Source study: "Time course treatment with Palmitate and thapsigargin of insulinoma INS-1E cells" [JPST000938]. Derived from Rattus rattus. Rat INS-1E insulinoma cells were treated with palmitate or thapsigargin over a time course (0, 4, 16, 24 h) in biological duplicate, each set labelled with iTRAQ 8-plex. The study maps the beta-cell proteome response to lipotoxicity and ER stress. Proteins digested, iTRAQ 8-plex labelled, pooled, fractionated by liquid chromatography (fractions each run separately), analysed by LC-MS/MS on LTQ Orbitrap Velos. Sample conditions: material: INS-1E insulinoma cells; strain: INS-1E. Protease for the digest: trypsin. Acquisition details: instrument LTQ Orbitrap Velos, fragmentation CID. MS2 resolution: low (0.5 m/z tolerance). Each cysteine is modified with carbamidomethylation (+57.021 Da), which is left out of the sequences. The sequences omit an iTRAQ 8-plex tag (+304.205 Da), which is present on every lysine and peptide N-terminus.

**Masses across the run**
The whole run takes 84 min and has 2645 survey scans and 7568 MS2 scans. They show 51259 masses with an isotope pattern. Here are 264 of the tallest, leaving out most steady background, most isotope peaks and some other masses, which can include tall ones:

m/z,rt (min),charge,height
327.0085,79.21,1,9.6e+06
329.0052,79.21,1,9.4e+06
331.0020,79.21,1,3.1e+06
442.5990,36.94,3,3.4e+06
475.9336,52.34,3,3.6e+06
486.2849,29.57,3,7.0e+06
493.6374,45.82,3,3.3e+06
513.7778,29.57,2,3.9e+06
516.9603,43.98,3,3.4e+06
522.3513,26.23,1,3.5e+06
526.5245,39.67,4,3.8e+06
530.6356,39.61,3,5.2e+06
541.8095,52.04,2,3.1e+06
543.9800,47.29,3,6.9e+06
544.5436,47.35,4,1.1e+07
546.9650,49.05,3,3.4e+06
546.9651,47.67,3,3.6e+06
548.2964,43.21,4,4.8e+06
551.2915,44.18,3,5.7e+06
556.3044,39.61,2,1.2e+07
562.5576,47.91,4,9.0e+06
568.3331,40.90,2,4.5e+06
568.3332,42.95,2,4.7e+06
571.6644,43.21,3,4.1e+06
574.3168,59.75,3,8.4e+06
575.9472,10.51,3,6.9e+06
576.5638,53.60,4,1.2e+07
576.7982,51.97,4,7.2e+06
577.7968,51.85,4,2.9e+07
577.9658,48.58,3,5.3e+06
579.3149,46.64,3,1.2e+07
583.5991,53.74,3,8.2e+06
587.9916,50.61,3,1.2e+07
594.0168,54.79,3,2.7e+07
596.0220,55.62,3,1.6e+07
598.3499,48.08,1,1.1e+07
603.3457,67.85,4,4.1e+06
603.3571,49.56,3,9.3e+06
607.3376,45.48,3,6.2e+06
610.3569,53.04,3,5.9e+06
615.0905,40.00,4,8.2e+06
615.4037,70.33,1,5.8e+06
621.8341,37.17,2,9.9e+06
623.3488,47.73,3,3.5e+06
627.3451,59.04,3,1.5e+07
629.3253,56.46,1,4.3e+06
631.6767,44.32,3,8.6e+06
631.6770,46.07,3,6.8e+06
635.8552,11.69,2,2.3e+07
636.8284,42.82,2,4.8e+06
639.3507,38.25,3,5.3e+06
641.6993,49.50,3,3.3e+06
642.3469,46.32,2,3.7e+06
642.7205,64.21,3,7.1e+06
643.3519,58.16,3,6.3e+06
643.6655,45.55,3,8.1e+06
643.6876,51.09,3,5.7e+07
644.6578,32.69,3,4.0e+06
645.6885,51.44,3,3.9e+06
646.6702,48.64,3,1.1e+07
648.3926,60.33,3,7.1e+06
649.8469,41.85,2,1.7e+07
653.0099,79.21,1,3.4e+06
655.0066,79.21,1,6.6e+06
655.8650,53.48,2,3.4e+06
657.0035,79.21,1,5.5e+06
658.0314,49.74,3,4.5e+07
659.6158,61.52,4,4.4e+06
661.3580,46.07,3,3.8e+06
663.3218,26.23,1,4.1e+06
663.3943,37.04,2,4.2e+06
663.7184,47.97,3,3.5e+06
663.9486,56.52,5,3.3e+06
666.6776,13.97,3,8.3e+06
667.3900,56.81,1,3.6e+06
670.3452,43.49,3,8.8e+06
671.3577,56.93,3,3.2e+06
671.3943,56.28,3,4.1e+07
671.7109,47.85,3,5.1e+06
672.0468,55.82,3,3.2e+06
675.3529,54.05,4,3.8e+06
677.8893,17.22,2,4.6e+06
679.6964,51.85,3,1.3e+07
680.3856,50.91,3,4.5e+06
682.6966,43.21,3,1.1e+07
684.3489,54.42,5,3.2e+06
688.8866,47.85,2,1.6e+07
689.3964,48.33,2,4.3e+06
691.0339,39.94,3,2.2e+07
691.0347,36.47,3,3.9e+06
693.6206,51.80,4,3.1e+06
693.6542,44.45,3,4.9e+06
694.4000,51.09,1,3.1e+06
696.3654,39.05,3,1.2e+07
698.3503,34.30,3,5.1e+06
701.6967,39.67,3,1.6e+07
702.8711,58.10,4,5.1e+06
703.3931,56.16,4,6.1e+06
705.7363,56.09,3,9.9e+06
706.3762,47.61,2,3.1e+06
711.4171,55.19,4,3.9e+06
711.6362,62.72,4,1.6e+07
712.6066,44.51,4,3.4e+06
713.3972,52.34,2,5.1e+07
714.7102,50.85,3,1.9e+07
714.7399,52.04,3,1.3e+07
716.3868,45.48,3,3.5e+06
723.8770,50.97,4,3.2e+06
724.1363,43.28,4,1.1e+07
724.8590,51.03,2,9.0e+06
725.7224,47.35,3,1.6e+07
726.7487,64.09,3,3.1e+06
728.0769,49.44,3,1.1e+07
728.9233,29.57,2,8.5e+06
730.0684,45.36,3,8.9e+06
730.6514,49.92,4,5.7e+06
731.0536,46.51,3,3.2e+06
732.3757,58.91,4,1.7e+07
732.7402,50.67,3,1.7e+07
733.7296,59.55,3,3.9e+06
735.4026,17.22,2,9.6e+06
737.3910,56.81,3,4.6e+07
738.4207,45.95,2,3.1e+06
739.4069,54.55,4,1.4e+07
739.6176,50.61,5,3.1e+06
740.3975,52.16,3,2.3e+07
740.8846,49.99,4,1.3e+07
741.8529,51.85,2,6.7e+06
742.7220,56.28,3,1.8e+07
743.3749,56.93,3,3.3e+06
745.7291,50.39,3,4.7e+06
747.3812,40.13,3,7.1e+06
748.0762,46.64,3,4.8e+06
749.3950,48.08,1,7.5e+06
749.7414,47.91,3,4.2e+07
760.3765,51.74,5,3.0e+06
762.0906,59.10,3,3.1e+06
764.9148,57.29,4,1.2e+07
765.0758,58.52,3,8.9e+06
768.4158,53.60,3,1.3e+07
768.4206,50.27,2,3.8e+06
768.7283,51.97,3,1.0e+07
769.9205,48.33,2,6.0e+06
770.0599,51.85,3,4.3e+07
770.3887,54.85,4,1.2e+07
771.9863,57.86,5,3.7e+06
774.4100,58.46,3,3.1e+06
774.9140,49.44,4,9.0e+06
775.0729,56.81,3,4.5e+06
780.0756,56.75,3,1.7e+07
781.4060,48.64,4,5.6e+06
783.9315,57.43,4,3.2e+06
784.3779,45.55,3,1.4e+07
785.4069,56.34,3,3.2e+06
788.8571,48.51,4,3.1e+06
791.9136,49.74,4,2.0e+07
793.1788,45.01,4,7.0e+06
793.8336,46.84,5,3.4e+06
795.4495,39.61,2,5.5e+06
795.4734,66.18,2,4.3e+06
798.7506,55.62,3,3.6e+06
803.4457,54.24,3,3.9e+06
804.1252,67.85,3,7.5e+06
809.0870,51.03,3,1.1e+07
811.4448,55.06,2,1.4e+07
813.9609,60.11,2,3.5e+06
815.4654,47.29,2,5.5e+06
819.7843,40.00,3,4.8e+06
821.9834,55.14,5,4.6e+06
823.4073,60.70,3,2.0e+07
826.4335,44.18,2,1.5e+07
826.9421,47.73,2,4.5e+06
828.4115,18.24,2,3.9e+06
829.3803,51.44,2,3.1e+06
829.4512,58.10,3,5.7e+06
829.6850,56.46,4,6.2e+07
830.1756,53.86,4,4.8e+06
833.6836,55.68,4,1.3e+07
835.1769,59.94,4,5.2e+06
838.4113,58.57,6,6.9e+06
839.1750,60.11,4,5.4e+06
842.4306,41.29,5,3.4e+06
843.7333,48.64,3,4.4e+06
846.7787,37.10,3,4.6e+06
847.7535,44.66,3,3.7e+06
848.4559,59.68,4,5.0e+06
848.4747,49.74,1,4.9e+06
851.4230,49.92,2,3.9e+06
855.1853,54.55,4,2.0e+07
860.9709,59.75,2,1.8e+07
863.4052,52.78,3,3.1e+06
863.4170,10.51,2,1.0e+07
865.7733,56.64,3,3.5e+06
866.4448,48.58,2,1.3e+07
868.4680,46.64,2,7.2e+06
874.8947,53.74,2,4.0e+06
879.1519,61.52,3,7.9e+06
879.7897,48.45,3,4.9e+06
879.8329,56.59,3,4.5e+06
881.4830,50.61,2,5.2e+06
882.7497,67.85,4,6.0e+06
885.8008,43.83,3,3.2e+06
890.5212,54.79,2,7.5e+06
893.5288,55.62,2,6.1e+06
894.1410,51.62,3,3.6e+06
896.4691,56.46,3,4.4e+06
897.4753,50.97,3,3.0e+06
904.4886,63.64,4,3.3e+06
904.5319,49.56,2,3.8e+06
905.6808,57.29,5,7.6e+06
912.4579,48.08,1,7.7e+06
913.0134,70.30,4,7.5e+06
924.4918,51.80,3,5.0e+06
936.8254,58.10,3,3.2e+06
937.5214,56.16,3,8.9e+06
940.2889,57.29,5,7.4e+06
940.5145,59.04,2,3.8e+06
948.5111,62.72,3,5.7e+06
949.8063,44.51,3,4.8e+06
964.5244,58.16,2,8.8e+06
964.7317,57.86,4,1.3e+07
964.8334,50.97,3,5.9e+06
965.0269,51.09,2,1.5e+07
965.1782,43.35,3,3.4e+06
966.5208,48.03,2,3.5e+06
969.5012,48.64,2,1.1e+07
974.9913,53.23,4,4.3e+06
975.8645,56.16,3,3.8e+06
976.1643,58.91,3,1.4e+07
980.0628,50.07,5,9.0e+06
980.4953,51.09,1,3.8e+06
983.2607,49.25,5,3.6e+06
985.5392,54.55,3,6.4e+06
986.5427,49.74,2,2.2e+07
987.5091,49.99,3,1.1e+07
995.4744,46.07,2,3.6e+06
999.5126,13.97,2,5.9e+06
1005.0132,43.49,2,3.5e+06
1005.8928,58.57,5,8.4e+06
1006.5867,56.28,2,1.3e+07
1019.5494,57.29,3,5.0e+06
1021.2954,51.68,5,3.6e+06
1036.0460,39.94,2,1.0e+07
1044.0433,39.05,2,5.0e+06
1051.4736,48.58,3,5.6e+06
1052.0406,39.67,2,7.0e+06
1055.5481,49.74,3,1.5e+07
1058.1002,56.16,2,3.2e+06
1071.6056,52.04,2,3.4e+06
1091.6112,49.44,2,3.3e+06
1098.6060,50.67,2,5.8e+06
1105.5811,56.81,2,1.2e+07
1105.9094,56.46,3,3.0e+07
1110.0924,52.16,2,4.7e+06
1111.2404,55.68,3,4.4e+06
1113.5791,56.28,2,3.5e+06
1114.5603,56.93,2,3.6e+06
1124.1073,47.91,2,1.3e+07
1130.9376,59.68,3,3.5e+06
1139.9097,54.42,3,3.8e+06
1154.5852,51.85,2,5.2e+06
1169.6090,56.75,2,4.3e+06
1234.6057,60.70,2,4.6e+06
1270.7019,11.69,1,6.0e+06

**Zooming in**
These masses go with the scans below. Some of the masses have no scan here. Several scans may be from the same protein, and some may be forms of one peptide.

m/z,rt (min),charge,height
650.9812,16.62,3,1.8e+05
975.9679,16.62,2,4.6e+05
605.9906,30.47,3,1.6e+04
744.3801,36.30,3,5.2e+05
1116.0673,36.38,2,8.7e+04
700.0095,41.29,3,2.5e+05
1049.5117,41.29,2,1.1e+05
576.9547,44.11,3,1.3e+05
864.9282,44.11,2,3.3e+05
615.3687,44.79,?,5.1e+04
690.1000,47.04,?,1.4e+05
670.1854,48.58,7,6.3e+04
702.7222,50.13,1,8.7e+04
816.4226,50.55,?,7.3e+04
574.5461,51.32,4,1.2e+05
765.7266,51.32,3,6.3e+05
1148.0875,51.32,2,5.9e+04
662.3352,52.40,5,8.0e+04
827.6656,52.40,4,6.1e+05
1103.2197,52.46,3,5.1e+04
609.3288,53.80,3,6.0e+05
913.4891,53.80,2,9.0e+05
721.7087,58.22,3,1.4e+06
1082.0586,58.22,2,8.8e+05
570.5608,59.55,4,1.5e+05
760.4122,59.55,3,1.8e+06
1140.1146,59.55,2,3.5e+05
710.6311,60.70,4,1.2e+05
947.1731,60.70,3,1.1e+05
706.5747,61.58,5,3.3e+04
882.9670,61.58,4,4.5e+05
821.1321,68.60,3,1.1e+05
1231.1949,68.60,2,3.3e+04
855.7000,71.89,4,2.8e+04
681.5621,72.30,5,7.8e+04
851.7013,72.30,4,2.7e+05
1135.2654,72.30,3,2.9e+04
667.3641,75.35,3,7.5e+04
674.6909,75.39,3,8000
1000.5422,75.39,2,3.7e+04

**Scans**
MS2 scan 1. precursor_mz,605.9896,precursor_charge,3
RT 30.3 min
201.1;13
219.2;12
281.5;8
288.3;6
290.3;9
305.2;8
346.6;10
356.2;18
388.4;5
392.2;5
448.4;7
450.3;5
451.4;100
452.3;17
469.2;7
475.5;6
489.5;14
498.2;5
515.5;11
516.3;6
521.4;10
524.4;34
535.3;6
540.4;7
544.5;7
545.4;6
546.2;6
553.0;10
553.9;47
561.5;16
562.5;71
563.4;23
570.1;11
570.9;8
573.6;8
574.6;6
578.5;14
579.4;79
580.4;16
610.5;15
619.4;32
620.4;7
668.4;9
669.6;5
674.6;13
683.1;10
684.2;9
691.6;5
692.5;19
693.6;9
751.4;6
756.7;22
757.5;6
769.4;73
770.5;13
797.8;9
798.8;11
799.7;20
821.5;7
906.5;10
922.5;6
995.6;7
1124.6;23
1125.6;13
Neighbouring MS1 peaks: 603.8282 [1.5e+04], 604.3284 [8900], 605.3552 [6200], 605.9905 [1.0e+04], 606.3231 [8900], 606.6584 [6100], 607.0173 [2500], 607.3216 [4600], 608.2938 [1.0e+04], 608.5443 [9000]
Proposed peptide: SEM(+15.99)TPEELQK
Posterior probability: 99%
Explained peaks:
y2++ 290.3
b1 392.2
y1 451.4
y1 isotope 452.3
b6-H2O++ 489.5
y6-H2O++ 515.5
b2 521.4
y6++ 524.4
b7-H2O++ 553.9
y2-H2O 561.5
y2 579.4
y2 isotope 580.4
b8-H2O++ 610.5
b8++ 619.4
b3 668.4
b9-H2O++ or y3-H2O 674.6
y3 692.5
y3 isotope 693.6
b4-H2O 751.4
b4 769.4
b4 isotope 770.5
y4 821.5
b6 995.6
b7 1124.6
b7 isotope 1125.6

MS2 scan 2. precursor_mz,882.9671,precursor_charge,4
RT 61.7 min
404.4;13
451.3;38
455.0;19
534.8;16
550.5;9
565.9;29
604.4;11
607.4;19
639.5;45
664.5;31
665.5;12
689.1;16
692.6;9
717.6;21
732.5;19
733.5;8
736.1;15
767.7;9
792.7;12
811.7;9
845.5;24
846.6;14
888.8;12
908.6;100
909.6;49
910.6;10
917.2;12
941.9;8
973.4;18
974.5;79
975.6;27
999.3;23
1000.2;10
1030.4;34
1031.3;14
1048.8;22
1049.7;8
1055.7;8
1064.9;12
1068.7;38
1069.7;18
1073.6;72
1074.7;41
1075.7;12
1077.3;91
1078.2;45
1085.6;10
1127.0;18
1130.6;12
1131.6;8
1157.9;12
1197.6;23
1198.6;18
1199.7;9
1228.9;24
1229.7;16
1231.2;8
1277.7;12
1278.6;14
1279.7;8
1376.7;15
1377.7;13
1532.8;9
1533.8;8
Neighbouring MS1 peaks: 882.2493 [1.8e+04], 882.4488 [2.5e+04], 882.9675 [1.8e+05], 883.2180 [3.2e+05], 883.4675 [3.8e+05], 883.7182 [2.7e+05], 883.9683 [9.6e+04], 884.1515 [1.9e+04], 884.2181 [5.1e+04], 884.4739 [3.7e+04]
Proposed peptide: VAEQLEVGM(+15.99)VGVNEGLISSVECPFGGVK
Posterior probability: 99%
Explained peaks:
b1 404.4
y1 451.3
y6++ 455.0
y7++ 534.8
y2 550.5
b3 604.4
y3 607.4
b9++ 639.5
y4 664.5
y4 isotope 665.5
b10++ 689.1
y10++ 692.6
b11++ 717.6
b4 732.5
b4 isotope 733.5
y11++ 736.1
y12++ 792.7
b5 845.5
b5 isotope 846.6
b14++ 888.8
y6 908.6
y6 isotope 909.6
b15++ 917.2
y15++ 941.9
b16++ 973.4
b6 974.5
b6 isotope 975.6
y16++ 999.3
b17++ 1030.4
y17++ 1048.8
b7-H2O 1055.7
y7 1068.7
y7 isotope 1069.7
b7 or b18++ 1073.6
y18++ 1077.3
y19++ 1127.0
b8 1130.6
b8 isotope 1131.6
y8 1197.6
y8 isotope 1198.6
y21++ 1228.9
b21++ 1231.2
b9 1277.7
y22++ or y9-H2O 1278.6
b10 1376.7
b10 isotope 1377.7
b12 1532.8
b12 isotope 1533.8

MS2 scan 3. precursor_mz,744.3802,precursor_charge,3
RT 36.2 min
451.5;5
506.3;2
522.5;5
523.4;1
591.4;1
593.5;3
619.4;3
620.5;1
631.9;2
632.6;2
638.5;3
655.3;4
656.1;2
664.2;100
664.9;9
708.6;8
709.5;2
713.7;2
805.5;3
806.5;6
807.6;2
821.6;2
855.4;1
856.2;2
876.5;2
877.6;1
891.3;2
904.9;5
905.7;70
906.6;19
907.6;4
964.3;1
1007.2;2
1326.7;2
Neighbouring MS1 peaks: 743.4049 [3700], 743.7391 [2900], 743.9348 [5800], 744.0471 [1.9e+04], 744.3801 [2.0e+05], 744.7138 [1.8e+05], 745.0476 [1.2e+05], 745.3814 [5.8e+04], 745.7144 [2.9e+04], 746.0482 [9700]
Proposed peptide: AM(+15.99)DPAVPNMM(+31.99)IDAAK
Posterior probability: 45%
Other contenders: AM(+15.99)DPAVPNM(+31.99)MIDAAK, 40%; something else, 15%
The site of the modification is ambiguous.
Explained peaks for the leading candidate:
y1 451.5
y2 522.5
y3 593.5
b3 638.5
y9++ 664.2
y4 708.6
y4 isotope 709.5
y10++ 713.7
b5 806.5
b5 isotope 807.6
y5 821.6
b6 905.7
b6 isotope 906.6

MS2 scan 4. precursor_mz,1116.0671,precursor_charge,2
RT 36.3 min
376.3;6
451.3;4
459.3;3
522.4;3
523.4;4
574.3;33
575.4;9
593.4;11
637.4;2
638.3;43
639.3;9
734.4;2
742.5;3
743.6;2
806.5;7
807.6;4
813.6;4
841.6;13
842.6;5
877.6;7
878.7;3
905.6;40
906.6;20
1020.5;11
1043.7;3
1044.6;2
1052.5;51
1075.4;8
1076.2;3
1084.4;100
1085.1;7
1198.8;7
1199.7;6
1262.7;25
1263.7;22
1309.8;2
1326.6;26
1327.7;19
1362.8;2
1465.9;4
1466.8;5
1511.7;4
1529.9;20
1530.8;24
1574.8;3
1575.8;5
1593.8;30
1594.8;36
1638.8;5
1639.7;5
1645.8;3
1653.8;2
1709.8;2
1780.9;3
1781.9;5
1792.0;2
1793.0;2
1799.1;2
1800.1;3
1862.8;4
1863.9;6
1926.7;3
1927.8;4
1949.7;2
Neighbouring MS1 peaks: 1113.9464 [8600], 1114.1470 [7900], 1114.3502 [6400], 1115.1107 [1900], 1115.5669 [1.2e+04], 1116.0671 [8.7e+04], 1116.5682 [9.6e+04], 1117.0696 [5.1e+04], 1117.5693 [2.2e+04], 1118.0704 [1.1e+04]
Proposed peptide: AM(+15.99)DPAVPNM(+31.99)MIDAAK
Posterior probability: 50%
Other contenders: AM(+15.99)DPAVPNMM(+31.99)IDAAK, 40%
The site of the modification is ambiguous.
Explained peaks for the leading candidate:
b1 376.3
y1 451.3
y2 522.4
b2 523.4
y3 593.4
b3 638.3
b3 isotope 639.3
b5 806.5
b5 isotope 807.6
a6 877.6
b6 905.6
b6 isotope 906.6
b9-NH3 1262.7
b9-NH3 isotope 1263.7
y9-NH3 1309.8
y9 1326.6
y9 isotope 1327.7
y12-H2O 1575.8
y12 1593.8
y12 isotope 1594.8
b12 1638.8
b12 isotope 1639.7
b13 1709.8
b14 1780.9

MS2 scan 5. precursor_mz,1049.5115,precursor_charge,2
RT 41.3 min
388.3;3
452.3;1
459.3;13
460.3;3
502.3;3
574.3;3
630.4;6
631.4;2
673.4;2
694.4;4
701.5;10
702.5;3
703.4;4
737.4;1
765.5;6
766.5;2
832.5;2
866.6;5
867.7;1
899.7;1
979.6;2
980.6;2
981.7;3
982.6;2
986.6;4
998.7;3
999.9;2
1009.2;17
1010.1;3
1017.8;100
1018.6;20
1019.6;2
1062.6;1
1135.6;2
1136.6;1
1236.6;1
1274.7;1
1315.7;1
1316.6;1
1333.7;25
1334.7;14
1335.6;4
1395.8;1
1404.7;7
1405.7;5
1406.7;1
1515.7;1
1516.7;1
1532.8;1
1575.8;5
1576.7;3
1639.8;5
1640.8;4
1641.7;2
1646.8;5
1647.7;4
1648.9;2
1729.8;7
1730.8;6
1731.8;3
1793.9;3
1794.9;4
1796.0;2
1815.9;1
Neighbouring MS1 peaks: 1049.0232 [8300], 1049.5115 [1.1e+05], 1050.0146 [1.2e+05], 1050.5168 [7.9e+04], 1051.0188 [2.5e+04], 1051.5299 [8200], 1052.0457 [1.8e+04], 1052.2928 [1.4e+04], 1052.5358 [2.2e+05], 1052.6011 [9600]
Proposed peptide: M(+15.99)NQAPTVGFEEDVGQR
Posterior probability: 99%
Explained peaks:
b1 452.3
y4 459.3
y4 isotope 460.3
y5 574.3
b3 694.4
y6 703.4
b4 765.5
b4 isotope 766.5
y7 832.5
y8 979.6
y8 isotope 980.6
b7 1062.6
y10 1135.6
y10 isotope 1136.6
y12-H2O 1315.7
y12 1333.7
y12 isotope 1334.7
y13 1404.7
y13 isotope 1405.7
b12 1639.8
b12 isotope 1640.8
y15 1646.8
y15 isotope 1647.7

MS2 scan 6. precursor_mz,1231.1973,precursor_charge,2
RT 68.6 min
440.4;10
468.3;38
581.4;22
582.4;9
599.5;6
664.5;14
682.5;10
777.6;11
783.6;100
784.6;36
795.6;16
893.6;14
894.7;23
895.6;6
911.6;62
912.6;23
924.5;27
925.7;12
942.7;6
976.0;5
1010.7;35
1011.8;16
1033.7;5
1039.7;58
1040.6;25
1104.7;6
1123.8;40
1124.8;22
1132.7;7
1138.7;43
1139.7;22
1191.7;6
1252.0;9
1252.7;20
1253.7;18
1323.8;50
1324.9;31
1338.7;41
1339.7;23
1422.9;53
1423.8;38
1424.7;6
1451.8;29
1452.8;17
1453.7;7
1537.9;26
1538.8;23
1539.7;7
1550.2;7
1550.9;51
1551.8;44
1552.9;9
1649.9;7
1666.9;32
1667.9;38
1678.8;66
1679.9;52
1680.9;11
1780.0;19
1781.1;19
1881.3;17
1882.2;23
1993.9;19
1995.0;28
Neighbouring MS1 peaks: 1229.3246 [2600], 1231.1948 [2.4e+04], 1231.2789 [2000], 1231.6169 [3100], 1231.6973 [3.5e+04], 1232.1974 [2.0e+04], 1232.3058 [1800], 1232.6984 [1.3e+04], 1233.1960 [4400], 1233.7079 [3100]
Proposed peptide: YLTLEDVAELVQPSPLTLR
Posterior probability: 99%
Explained peaks:
a1 440.4
b1 468.3
b2 581.4
y5 599.5
b3-H2O 664.5
b3 682.5
b4-H2O 777.6
y7 783.6
y7 isotope 784.6
b4 795.6
y8-H2O 893.6
y8 911.6
y8 isotope 912.6
b5 924.5
b5 isotope 925.7
y9 1010.7
y9 isotope 1011.8
b6 1039.7
b6 isotope 1040.6
y10 1123.8
y10 isotope 1124.8
b7 1138.7
b7 isotope 1139.7
b8-H2O 1191.7
y11 1252.7
y11 isotope 1253.7
y12 1323.8
y12 isotope 1324.9
b9 1338.7
b9 isotope 1339.7
y13 1422.9
y13 isotope 1423.8
b10 1451.8
b10 isotope 1452.8
y14 1537.9
y14 isotope 1538.8
b11 1550.9
b11 isotope 1551.8
y15-NH3 1649.9
y15 1666.9
y15 isotope 1667.9
b12 1678.8
b12 isotope 1679.9
y16 1780.0
y16 isotope 1781.1

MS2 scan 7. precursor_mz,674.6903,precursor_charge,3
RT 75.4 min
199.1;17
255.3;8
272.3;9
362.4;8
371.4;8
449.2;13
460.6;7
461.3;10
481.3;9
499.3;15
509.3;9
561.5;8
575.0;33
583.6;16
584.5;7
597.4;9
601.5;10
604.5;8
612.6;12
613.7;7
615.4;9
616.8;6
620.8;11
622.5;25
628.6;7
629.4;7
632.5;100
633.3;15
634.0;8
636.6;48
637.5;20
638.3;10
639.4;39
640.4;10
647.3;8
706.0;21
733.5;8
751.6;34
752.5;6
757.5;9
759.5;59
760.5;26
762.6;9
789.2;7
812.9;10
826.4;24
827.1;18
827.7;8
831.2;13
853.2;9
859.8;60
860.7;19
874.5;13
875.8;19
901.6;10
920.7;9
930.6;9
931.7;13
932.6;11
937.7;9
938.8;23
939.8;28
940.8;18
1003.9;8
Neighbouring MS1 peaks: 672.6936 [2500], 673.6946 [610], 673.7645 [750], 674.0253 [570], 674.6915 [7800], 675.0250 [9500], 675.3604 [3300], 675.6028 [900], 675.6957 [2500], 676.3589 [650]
Proposed peptide: no confident match

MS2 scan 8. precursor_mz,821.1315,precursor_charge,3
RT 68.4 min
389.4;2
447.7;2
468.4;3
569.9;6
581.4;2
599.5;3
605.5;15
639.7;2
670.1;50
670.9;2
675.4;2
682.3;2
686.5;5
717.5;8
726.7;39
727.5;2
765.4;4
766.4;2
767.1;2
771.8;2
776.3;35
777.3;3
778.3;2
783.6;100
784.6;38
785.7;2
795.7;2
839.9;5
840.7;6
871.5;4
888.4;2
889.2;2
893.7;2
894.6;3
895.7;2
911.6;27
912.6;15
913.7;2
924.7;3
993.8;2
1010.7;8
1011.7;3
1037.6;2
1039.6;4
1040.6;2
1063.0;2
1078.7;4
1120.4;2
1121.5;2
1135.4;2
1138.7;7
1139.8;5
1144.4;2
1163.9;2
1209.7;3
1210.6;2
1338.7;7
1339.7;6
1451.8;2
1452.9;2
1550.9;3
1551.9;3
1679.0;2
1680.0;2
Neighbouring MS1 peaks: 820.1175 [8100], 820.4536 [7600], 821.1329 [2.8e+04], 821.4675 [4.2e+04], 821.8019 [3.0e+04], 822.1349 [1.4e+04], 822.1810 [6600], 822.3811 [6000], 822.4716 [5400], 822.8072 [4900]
Same neutral mass as scan 6, at another charge and at about the same time. Recurring here: scan 6's b7, b9, b11, b12, y5, y7, y8 and y9.
Proposed peptide: YLTLEDVAELVQPSPLTLR
Posterior probability: 99%
Explained peaks:
b1 468.4
b2 581.4
y5 599.5
b8++ 605.5
b9++ 670.1
y6 686.5
b10-H2O++ 717.5
b10++ 726.7
y7-H2O 765.4
y7-H2O isotope 766.4
b11++ 776.3
y7 783.6
y7 isotope 784.6
b4 795.7
b12++ 839.9
y8-NH3 894.6
y8-NH3 isotope 895.7
y8 911.6
y8 isotope 912.6
b5 924.7
y9 1010.7
b6 1039.6
b6 isotope 1040.6
b17-H2O++ 1078.7
b7 1138.7
b7 isotope 1139.8
b18++ 1144.4
b8 1209.7
b8 isotope 1210.6
b9 1338.7
b9 isotope 1339.7
b11 1550.9
b11 isotope 1551.9
b12 1679.0
b12 isotope 1680.0

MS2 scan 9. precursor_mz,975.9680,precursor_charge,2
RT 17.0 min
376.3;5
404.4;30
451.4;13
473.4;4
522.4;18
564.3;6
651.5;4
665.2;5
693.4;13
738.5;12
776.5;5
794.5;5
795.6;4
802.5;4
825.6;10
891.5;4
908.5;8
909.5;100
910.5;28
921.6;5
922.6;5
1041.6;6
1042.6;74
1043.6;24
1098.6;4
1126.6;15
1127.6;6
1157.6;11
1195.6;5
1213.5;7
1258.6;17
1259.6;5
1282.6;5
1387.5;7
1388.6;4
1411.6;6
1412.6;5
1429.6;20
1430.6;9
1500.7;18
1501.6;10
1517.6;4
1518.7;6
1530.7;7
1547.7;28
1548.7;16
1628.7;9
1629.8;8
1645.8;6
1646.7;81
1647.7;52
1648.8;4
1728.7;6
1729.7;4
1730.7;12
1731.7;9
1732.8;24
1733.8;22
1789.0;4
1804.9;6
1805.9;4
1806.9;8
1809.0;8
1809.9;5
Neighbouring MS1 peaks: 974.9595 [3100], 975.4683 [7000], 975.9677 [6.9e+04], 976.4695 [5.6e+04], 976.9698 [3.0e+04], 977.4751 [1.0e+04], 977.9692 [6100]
Proposed peptide: VCETDGCSSEAK
Posterior probability: 99%
Explained peaks:
a1 376.3
b1 404.4
y1 451.4
y2 522.4
b2 564.3
y3 651.5
b3 693.4
y4 738.5
b4-H2O 776.5
b4 794.5
y5 825.6
b5-H2O 891.5
b5 909.5
b5 isotope 910.5
y7 1042.6
y7 isotope 1043.6
a7 1098.6
b7 1126.6
b7 isotope 1127.6
y8 1157.6
b8-H2O 1195.6
b8 1213.5
y9 1258.6
y9 isotope 1259.6
b9-H2O 1282.6
y10 1387.5
y10 isotope 1388.6
b10-H2O 1411.6
b10-H2O isotope 1412.6
b10 1429.6
b10 isotope 1430.6
b11 1500.7
b11 isotope 1501.6
y11-NH3 1530.7
y11 1547.7
y11 isotope 1548.7

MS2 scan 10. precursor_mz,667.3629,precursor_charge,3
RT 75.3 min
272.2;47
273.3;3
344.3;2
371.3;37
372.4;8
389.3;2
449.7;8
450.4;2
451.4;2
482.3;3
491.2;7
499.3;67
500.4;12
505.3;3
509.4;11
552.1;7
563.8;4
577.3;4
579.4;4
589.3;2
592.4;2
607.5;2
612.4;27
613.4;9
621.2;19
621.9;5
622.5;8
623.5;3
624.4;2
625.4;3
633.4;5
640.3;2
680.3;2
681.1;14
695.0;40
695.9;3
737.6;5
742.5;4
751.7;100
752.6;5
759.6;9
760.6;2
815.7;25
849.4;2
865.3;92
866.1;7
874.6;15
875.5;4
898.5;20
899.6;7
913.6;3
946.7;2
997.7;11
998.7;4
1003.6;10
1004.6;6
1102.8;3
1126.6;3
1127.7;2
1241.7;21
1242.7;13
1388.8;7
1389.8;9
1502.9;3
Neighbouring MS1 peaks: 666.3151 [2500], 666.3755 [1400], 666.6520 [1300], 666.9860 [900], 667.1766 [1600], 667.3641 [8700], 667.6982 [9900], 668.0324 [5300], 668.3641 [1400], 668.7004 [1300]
Proposed peptide: GFLEFVEDFIQVPR
Posterior probability: 99%
Explained peaks:
y2 272.2
y3 371.3
y3 isotope 372.4
y4-NH3 482.3
y4 499.3
y4 isotope 500.4
b2 509.4
y9++ 552.1
y5 612.4
y5 isotope 613.4
b8++ 621.2
b3 622.5
b3 isotope 623.5
y10++ 625.4
y11-H2O++ 681.1
b9++ 695.0
y12-H2O++ 737.6
b10++ 751.7
y6 759.6
y6 isotope 760.6
b11++ 815.7
b12++ 865.3
y7 874.6
y7 isotope 875.5
b5 898.5
b5 isotope 899.6
b13++ 913.6
b6 997.7
b6 isotope 998.7
y8 1003.6
y8 isotope 1004.6
y9 1102.8
b7 1126.6
b7 isotope 1127.7
b8 1241.7
b8 isotope 1242.7
b9 1388.8

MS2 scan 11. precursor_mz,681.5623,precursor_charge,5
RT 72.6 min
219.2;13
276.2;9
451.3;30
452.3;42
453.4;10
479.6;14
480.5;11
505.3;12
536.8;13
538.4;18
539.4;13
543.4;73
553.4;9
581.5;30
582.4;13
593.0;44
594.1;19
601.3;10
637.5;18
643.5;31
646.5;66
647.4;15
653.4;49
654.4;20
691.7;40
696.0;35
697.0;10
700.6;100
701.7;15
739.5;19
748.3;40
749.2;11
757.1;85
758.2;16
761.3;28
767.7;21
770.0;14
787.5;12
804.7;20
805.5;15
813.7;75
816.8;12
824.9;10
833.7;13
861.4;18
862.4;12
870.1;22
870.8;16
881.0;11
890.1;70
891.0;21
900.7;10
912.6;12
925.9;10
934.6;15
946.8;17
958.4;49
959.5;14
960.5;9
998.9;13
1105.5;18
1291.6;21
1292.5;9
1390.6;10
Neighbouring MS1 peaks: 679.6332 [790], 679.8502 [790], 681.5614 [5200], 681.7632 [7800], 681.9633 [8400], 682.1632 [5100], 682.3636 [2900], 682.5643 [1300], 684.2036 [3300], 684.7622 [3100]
Proposed peptide: M(+15.99)EM(+15.99)DDFGEVFQIILNTVKDSK
Posterior probability: 99%
Explained peaks:
y1 451.3
b1 452.3
b1 isotope 453.4
y2 538.4
y4++ 543.4
a2 553.4
y5++ 593.0
y6++ 643.5
b8++ 646.5
y3 653.4
y3 isotope 654.4
b9++ 696.0
y7++ 700.6
y14+++ 748.3
y8++ 757.1
y9++ 813.7
b11++ 833.7
y10++ 870.1
b12-H2O++ 881.0
b12++ 890.1
y11++ 934.6
b13++ 946.8
b5 958.4
b5 isotope 959.5
b6 1105.5
b8 1291.6
b8 isotope 1292.5
b9 1390.6

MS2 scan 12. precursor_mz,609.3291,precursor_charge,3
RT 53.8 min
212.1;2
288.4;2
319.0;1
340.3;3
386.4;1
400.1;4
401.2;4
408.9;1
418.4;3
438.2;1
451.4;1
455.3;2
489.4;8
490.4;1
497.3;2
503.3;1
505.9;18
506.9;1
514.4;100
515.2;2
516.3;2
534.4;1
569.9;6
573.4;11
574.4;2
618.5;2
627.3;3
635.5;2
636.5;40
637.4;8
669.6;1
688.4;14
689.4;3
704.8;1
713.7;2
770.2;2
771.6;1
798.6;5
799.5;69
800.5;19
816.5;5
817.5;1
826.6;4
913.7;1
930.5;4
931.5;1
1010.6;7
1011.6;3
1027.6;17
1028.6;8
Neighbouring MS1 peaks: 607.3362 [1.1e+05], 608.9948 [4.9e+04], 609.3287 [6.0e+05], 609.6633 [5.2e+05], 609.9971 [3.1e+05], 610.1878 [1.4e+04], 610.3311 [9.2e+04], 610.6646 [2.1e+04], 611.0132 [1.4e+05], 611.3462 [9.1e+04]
Proposed peptide: LAFYPNQDGDILR
Posterior probability: 99%
Explained peaks:
y3 401.2
b1 418.4
b2 489.4
b2 isotope 490.4
b6++ 505.9
y9++ 514.4
b7++ 569.9
y5 573.4
y5 isotope 574.4
b8++ 627.3
b3 636.5
b3 isotope 637.4
y6 688.4
y6 isotope 689.4
b4 799.5
b4 isotope 800.5
y7 816.5
y7 isotope 817.5
b12++ 826.6
y8 930.5
y8 isotope 931.5
y9 1027.6
y9 isotope 1028.6

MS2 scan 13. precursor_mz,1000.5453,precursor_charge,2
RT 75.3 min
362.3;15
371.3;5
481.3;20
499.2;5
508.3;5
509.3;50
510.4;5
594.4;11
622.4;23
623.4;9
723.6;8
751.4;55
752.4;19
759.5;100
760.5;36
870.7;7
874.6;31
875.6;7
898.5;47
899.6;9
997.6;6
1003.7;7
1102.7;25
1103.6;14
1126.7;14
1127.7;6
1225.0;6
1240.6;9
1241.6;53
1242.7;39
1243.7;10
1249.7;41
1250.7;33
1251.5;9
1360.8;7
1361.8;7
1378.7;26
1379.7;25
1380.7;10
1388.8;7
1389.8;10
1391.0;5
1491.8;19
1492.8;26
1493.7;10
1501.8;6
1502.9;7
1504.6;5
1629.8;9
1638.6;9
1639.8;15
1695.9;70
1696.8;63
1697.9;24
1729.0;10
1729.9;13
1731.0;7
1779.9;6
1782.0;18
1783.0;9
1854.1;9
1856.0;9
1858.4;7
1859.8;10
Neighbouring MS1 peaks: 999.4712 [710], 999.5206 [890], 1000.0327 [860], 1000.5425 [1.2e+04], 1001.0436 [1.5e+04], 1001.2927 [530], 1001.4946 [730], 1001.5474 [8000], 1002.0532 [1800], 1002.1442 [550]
The same neutral mass as scan 10, at another charge and at about the same time. The peaks in common include that scan's b8, b9, y3, y4, y6, y7, y8 and y9.
Proposed peptide: GFLEFVEDFIQVPR
Posterior probability: 99%
Explained peaks:
b1 362.3
y3 371.3
a2 or y4-H2O 481.3
y4 499.2
b2 509.3
b2 isotope 510.4
a3 or y5-H2O 594.4
b3 622.4
b3 isotope 623.4
a4 723.6
b4 751.4
b4 isotope 752.4
y6 759.5
y6 isotope 760.5
y7 874.6
y7 isotope 875.6
b5 898.5
b5 isotope 899.6
b6 997.6
y8 1003.7
y9 1102.7
y9 isotope 1103.6
b7 1126.7
b7 isotope 1127.7
b8 1241.6
b8 isotope 1242.7
y10 1249.7
y10 isotope 1250.7
y11-NH3 1361.8
y11 1378.7
y11 isotope 1379.7
b9 1388.8
y12 1491.8
b10 1501.8
b10 isotope 1502.9
b11 1629.8
b12 1729.0
b12 isotope 1729.9

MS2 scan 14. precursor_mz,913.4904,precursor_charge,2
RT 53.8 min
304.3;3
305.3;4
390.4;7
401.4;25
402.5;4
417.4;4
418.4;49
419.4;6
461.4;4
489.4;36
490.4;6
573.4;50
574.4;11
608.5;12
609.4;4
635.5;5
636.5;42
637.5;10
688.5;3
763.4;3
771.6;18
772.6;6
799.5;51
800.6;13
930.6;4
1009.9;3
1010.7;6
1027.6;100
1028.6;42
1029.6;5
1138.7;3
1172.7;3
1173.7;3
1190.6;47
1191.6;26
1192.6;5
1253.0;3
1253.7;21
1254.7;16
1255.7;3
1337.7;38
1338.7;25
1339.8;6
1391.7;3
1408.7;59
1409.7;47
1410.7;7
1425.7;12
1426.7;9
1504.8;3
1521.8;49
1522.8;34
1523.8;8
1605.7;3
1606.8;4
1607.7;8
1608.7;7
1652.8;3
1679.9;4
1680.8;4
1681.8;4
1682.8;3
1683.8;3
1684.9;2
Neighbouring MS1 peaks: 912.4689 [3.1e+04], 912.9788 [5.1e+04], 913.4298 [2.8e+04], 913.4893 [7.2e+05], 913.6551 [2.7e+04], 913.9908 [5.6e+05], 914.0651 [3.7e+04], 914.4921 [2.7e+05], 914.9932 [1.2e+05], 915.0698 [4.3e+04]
Same neutral mass as scan 12, at another charge and at about the same time. Shared peaks include that scan's b2, b3, b4, y3, y5, y6, y8 and y9.
Proposed peptide: LAFYPNQDGDILR
Posterior probability: 99%
Explained peaks:
a1 390.4
y3 401.4
y3 isotope 402.5
b1 418.4
b1 isotope 419.4
a2 461.4
b2 489.4
b2 isotope 490.4
y5 573.4
y5 isotope 574.4
a3 608.5
b3 636.5
b3 isotope 637.5
y6 688.5
a4 771.6
b4 799.5
b4 isotope 800.6
y8 930.6
b6 1010.7
y9 1027.6
y9 isotope 1028.6
b7 1138.7
y10-H2O 1172.7
y10 1190.6
y10 isotope 1191.6
b8 1253.7
b8 isotope 1254.7
y11 1337.7
y11 isotope 1338.7
y12-NH3 1391.7
y12 1408.7
y12 isotope 1409.7
b10 1425.7
b10 isotope 1426.7
b11-NH3 1521.8
b11-NH3 isotope 1522.8

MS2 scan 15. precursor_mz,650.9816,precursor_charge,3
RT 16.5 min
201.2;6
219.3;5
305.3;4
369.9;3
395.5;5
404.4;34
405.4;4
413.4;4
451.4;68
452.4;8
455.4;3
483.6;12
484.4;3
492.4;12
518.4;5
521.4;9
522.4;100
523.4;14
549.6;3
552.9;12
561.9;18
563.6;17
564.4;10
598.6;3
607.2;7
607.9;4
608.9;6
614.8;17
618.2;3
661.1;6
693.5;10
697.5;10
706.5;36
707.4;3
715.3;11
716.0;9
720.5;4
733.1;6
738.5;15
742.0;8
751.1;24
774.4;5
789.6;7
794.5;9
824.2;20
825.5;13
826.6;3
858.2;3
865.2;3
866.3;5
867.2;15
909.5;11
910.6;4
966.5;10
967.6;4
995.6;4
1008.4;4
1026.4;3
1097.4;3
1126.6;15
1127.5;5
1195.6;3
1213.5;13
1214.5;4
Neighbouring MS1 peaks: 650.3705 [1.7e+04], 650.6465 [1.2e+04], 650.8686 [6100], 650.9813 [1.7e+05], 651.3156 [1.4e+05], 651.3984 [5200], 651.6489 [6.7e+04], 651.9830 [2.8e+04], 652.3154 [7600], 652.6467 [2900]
Same neutral mass as scan 9, at another charge. Recurring here: scan 9's b4, b5, b7, b8, y1, y2, y4 and y5.
Proposed peptide: VCETDGCSSEAK
Posterior probability: 99%
Explained peaks:
y4++ 369.9
b1 404.4
b1 isotope 405.4
y5++ 413.4
y1 451.4
y1 isotope 452.4
b6++ 483.6
y2 522.4
y2 isotope 523.4
b7++ 563.6
b2 564.4
b3 693.5
b10-H2O++ 706.5
b10++ 715.3
y4-H2O 720.5
y4 738.5
b11-H2O++ 742.0
b11++ 751.1
y11++ 774.4
b4 794.5
y5 825.5
y5 isotope 826.6
b5 909.5
b5 isotope 910.6
b6 966.5
b7 1126.6
b7 isotope 1127.5
b8-H2O 1195.6
b8 1213.5
b8 isotope 1214.5

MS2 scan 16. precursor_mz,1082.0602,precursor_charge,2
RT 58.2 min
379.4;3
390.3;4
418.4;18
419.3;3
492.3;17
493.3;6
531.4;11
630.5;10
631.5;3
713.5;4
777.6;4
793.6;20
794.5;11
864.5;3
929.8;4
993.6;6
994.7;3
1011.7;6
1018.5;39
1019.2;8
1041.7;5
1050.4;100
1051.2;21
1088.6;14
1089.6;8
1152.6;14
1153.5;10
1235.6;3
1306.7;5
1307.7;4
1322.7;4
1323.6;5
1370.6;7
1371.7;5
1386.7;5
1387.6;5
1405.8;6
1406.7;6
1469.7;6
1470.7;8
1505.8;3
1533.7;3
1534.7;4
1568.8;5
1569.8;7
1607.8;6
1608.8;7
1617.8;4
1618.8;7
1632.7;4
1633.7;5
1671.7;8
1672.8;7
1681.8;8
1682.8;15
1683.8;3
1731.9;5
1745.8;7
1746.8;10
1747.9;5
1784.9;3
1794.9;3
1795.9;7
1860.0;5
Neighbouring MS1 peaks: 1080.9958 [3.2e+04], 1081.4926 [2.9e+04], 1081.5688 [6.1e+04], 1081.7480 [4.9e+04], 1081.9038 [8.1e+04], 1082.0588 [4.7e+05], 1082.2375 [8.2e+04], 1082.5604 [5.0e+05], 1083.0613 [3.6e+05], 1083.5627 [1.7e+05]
Proposed peptide: IIVM(+15.99)SFPM(+15.99)DSVDIGFR
Posterior probability: 99%
Explained peaks:
y3 379.4
a1 390.3
b1 418.4
b1 isotope 419.3
y4 492.3
y4 isotope 493.3
b2 531.4
b3 630.5
b3 isotope 631.5
b4 777.6
y7 793.6
y7 isotope 794.5
b5 864.5
b6-H2O 993.6
b6-H2O isotope 994.7
b6 1011.7
y10 1152.6
y10 isotope 1153.5
b9 1370.6
b9 isotope 1371.7
y12 1386.7
y12 isotope 1387.6
y13 1533.7
y13 isotope 1534.7
y14 1632.7
y14 isotope 1633.7
b12 1671.7
b12 isotope 1672.8
y15 1745.8
b13 1784.9

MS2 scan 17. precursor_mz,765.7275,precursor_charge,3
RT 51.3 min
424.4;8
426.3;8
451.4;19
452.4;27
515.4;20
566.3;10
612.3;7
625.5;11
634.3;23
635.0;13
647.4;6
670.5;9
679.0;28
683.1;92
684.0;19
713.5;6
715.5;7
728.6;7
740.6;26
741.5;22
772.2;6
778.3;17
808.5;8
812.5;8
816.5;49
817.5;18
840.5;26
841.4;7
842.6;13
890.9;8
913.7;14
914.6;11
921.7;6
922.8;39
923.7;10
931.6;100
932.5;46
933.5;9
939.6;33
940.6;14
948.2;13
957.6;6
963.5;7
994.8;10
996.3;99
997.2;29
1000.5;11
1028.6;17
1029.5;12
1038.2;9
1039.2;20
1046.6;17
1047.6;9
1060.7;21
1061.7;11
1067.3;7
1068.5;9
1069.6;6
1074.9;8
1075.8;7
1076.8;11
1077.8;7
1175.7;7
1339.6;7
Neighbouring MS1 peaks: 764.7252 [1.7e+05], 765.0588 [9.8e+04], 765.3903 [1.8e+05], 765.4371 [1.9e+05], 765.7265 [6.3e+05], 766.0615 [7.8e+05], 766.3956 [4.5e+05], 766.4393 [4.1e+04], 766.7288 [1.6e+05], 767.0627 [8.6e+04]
Proposed peptide: FCEVVPGRN(+0.98)DTAENLLR
Posterior probability: 99%
Explained peaks:
a1 424.4
b1 452.4
y4 515.4
b2 612.3
b8++ 625.5
y12++ 679.0
b9++ 683.1
a3 713.5
y6 715.5
y13++ 728.6
b10++ 740.6
y14++ 778.3
a4 812.5
y7 816.5
y7 isotope 817.5
b4 840.5
b4 isotope 841.4
y15++ 842.6
b13++ 890.9
y16++ 922.8
y8 931.6
y8 isotope 932.5
b5 939.6
b5 isotope 940.6
b14++ 948.2
y9-H2O 1028.6
y9-H2O isotope 1029.5
y9 1046.6
y9 isotope 1047.6
y12-NH3 1339.6

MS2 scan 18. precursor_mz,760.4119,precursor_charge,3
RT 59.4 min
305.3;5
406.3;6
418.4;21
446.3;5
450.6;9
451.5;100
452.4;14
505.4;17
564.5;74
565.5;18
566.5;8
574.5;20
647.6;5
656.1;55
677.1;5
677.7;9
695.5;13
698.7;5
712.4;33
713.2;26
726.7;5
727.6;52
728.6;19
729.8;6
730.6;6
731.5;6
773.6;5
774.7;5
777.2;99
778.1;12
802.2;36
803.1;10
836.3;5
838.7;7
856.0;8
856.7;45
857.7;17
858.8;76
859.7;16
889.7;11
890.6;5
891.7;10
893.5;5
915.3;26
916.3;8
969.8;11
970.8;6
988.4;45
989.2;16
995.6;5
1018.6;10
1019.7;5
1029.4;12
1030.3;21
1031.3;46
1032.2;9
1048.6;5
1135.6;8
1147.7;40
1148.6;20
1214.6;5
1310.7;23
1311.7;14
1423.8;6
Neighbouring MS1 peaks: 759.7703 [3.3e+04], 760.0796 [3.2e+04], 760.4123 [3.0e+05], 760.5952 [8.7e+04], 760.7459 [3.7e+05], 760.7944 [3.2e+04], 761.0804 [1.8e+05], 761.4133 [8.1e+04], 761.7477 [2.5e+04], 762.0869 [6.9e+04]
Proposed peptide: LSPESAEEYIEYLK
Posterior probability: 99%
Explained peaks:
b1 418.4
y1 451.5
y1 isotope 452.4
b2 505.4
y2 564.5
y2 isotope 565.5
a3 or b8++ 574.5
b9++ 656.1
b10++ 712.4
y3 727.6
y3 isotope 728.6
b11++ 777.2
y4-H2O 838.7
y4 856.7
y4 isotope 857.7
b12++ 858.8
b6 889.7
b6 isotope 890.6
b13++ 915.3
y5 969.8
y5 isotope 970.8
b7 1018.6
b7 isotope 1019.7
b8 1147.7
b8 isotope 1148.6
b9 1310.7
b9 isotope 1311.7
b10 1423.8

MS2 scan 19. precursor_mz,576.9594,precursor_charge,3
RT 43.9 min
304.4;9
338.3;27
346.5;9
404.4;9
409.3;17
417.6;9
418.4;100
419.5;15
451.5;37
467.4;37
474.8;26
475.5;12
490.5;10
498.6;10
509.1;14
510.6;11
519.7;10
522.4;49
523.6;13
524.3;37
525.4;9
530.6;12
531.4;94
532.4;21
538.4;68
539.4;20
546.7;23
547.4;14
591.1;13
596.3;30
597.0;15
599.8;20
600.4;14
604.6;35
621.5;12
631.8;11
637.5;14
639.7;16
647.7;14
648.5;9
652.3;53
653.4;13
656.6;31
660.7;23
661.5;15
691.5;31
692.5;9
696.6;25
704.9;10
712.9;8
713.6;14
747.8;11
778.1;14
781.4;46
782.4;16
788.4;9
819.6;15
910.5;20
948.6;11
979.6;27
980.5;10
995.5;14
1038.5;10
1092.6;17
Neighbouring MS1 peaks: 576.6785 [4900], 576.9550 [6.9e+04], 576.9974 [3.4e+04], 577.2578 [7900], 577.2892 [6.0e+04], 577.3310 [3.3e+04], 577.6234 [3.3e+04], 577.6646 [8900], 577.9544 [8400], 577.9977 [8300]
Proposed peptide: ILCQEEQDAYR
Posterior probability: 90%
Explained peaks:
y2 338.3
y3 409.3
b1 418.4
b1 isotope 419.5
b5++ 474.8
y8++ 519.7
y4 524.3
y4 isotope 525.4
b2 531.4
b2 isotope 532.4
y9++ 599.8
y5 652.3
y5 isotope 653.4
y10++ 656.6
b3 691.5
b3 isotope 692.5
b9++ 696.6
b10++ 778.1
y6 781.4
y6 isotope 782.4
b4 819.6
y7 910.5
b5 948.6
y8 1038.5

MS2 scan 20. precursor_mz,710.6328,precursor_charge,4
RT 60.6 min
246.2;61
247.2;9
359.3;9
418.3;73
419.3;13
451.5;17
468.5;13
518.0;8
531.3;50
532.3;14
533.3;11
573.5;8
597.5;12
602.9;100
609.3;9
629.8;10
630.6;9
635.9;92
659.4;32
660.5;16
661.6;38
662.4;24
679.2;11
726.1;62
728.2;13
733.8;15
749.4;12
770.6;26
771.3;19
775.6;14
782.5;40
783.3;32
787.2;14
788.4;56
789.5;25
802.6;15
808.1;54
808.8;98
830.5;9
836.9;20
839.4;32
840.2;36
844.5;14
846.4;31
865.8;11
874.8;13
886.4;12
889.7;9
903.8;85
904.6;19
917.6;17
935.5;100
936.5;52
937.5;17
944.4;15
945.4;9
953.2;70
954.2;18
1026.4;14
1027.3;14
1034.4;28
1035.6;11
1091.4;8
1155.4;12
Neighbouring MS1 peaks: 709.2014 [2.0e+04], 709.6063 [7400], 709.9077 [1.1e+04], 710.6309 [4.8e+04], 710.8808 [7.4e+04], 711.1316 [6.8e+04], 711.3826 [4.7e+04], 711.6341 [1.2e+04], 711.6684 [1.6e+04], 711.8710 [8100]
Proposed peptide: IDEINKELNQVM(+15.99)EQLGDAR
Posterior probability: 99%
Explained peaks:
y2 246.2
y4 or b1 418.3
y8++ 468.5
y9++ 518.0
y5 531.3
y5 isotope 532.3
y6 659.4
y6 isotope 660.5
b6++ 661.6
b7++ 726.1
b4 775.6
b8++ 782.5
y7 788.4
y7 isotope 789.5
y18+++ 808.1
b9-H2O++ 830.5
b9++ 839.4
b5 889.7
b10++ 903.8
y8 935.5
y8 isotope 936.5
b11++ 953.2
y9 1034.4
y9 isotope 1035.6
b13++ 1091.4
b14++ 1155.4

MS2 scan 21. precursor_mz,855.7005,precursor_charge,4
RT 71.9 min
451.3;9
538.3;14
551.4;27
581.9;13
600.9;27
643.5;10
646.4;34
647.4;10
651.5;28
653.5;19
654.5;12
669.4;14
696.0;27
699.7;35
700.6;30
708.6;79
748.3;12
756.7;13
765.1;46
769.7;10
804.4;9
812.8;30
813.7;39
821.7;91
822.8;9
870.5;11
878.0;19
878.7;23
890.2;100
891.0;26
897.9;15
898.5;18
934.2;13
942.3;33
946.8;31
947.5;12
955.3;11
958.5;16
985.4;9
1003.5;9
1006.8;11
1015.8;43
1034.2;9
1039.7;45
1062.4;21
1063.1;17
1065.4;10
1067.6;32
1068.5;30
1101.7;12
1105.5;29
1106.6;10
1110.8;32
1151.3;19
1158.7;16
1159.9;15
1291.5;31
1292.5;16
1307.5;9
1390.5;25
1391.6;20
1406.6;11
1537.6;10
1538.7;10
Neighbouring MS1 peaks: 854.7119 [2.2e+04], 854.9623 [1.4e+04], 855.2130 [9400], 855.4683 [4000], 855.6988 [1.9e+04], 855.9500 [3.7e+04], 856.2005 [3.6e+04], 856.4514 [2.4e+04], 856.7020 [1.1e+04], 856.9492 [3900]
Proposed peptide: M(+15.99)EM(+31.99)DDFGEVFQIILNTVKDSK
Posterior probability: 30%
Other contenders: something else, 70%
Explained peaks:
y1 451.3
y2 538.3
y6++ 643.5
y3 653.5
y14+++ 748.3
y9++ 813.7
y10++ 870.5
b12++ 897.9
y11++ 934.2
b8 1307.5
b9 1406.6

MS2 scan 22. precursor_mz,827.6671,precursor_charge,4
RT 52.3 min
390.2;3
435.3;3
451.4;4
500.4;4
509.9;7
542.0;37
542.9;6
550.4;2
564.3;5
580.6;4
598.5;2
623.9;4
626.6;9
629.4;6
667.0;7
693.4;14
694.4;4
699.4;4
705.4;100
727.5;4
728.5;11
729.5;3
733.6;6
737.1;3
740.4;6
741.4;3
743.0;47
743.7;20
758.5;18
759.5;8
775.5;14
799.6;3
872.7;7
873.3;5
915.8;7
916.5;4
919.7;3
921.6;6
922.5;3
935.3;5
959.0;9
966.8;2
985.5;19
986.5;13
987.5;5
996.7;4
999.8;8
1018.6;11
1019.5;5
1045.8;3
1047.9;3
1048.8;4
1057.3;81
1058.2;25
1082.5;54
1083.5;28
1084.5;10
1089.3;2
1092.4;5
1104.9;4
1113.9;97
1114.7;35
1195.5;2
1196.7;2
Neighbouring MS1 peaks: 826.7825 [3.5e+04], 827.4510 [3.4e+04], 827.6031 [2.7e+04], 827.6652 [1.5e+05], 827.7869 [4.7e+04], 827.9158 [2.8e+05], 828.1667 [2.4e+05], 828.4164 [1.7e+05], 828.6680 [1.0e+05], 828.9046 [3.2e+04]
Proposed peptide: VPRPERPDLVFEEEDLPYEEEIM(+15.99)R
Posterior probability: 90%
Explained peaks:
y3 435.3
y8++ 542.0
y4 564.3
b8++ 626.6
a3 629.4
y5 693.4
y5 isotope 694.4
b15+++ 705.4
b16+++ 743.0
b17+++ 775.5
b13++ 935.3
b21+++ 959.0
y7 985.5
y7 isotope 986.5
b14++ 999.8
b15++ 1057.3
y8 1082.5
y8 isotope 1083.5
b16++ 1113.9
y9 1195.5

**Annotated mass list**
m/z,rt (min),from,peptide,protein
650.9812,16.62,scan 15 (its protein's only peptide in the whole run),VCETDGCSSEAK,Metap1 (rests on one peptide)
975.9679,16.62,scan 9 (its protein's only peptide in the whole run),VCETDGCSSEAK,Metap1 (rests on one peptide)
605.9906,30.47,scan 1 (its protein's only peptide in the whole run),SEM(+15.99)TPEELQK,Snrpd2 (rests on one peptide)
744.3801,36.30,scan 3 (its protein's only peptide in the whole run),AM(+15.99)DPAVPNMM(+31.99)IDAAK (site uncertain),Diaph1 (rests on one peptide)
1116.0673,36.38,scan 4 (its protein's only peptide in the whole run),AM(+15.99)DPAVPNM(+31.99)MIDAAK (site uncertain),Diaph1 (rests on one peptide)
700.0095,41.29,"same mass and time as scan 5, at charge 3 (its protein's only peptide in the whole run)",M(+15.99)NQAPTVGFEEDVGQR,St6galnac4 (rests on one peptide)
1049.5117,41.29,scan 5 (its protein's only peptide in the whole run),M(+15.99)NQAPTVGFEEDVGQR,St6galnac4 (rests on one peptide)
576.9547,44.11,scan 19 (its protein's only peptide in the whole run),ILCQEEQDAYR,Brcc3 (rests on one peptide)
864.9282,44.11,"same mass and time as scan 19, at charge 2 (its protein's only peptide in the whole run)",ILCQEEQDAYR,Brcc3 (rests on one peptide)
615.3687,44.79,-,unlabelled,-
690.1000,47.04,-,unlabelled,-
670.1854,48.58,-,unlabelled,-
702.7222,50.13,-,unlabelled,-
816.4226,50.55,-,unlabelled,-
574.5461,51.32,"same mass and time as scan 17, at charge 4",FCEVVPGRN(+0.98)DTAENLLR,Isyna1
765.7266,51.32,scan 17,FCEVVPGRN(+0.98)DTAENLLR,Isyna1
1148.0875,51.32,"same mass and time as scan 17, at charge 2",FCEVVPGRN(+0.98)DTAENLLR,Isyna1
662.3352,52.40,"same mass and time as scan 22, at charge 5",VPRPERPDLVFEEEDLPYEEEIM(+15.99)R,Xab2
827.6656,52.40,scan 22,VPRPERPDLVFEEEDLPYEEEIM(+15.99)R,Xab2
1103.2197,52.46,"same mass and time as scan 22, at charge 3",VPRPERPDLVFEEEDLPYEEEIM(+15.99)R,Xab2
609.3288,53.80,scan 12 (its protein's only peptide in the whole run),LAFYPNQDGDILR,Gapvd1 (rests on one peptide)
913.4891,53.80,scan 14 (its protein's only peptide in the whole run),LAFYPNQDGDILR,Gapvd1 (rests on one peptide)
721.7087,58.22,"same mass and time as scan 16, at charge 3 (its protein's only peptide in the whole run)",IIVM(+15.99)SFPM(+15.99)DSVDIGFR,Dnajc6 (rests on one peptide)
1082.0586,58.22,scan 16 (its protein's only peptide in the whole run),IIVM(+15.99)SFPM(+15.99)DSVDIGFR,Dnajc6 (rests on one peptide)
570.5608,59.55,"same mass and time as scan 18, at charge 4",LSPESAEEYIEYLK,Xab2
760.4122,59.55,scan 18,LSPESAEEYIEYLK,Xab2
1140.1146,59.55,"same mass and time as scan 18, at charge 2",LSPESAEEYIEYLK,Xab2
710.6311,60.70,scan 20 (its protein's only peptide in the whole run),IDEINKELNQVM(+15.99)EQLGDAR,Smc1a (rests on one peptide)
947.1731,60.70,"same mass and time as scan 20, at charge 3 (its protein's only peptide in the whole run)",IDEINKELNQVM(+15.99)EQLGDAR,Smc1a (rests on one peptide)
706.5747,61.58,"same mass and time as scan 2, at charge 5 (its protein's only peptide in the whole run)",VAEQLEVGM(+15.99)VGVNEGLISSVECPFGGVK,Aldh5a1 (rests on one peptide)
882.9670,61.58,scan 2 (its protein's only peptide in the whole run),VAEQLEVGM(+15.99)VGVNEGLISSVECPFGGVK,Aldh5a1 (rests on one peptide)
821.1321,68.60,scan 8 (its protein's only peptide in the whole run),YLTLEDVAELVQPSPLTLR,Tpp1 (rests on one peptide)
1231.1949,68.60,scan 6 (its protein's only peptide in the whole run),YLTLEDVAELVQPSPLTLR,Tpp1 (rests on one peptide)
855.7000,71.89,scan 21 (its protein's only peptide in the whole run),M(+15.99)EM(+31.99)DDFGEVFQIILNTVKDSK (only a guess),"Diaph1, if the peptide is right (rests on one peptide)"
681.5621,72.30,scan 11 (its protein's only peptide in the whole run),M(+15.99)EM(+15.99)DDFGEVFQIILNTVKDSK,Diaph1 (rests on one peptide)
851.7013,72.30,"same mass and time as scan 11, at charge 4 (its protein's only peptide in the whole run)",M(+15.99)EM(+15.99)DDFGEVFQIILNTVKDSK,Diaph1 (rests on one peptide)
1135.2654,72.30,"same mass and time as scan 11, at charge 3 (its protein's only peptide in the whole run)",M(+15.99)EM(+15.99)DDFGEVFQIILNTVKDSK,Diaph1 (rests on one peptide)
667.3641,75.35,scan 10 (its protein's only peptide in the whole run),GFLEFVEDFIQVPR,Fxr1 (rests on one peptide)
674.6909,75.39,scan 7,unlabelled,-
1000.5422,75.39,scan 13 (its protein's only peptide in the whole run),GFLEFVEDFIQVPR,Fxr1 (rests on one peptide)

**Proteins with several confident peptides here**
- Scans 3, 4 and 11: 2 peptides of Protein diaphanous homolog 1 (Diaph1, F1M775, Rattus norvegicus). These scans cover residues 247-261 and 385-405 of its 1265 residues. Scan 21 may belong here too.
- Scans 18 and 22: 2 peptides of Pre-mRNA-splicing factor SYF1 (Xab2, Q99PK0, Rattus norvegicus). These scans cover residues 7-30 and 175-188 of its 855 residues.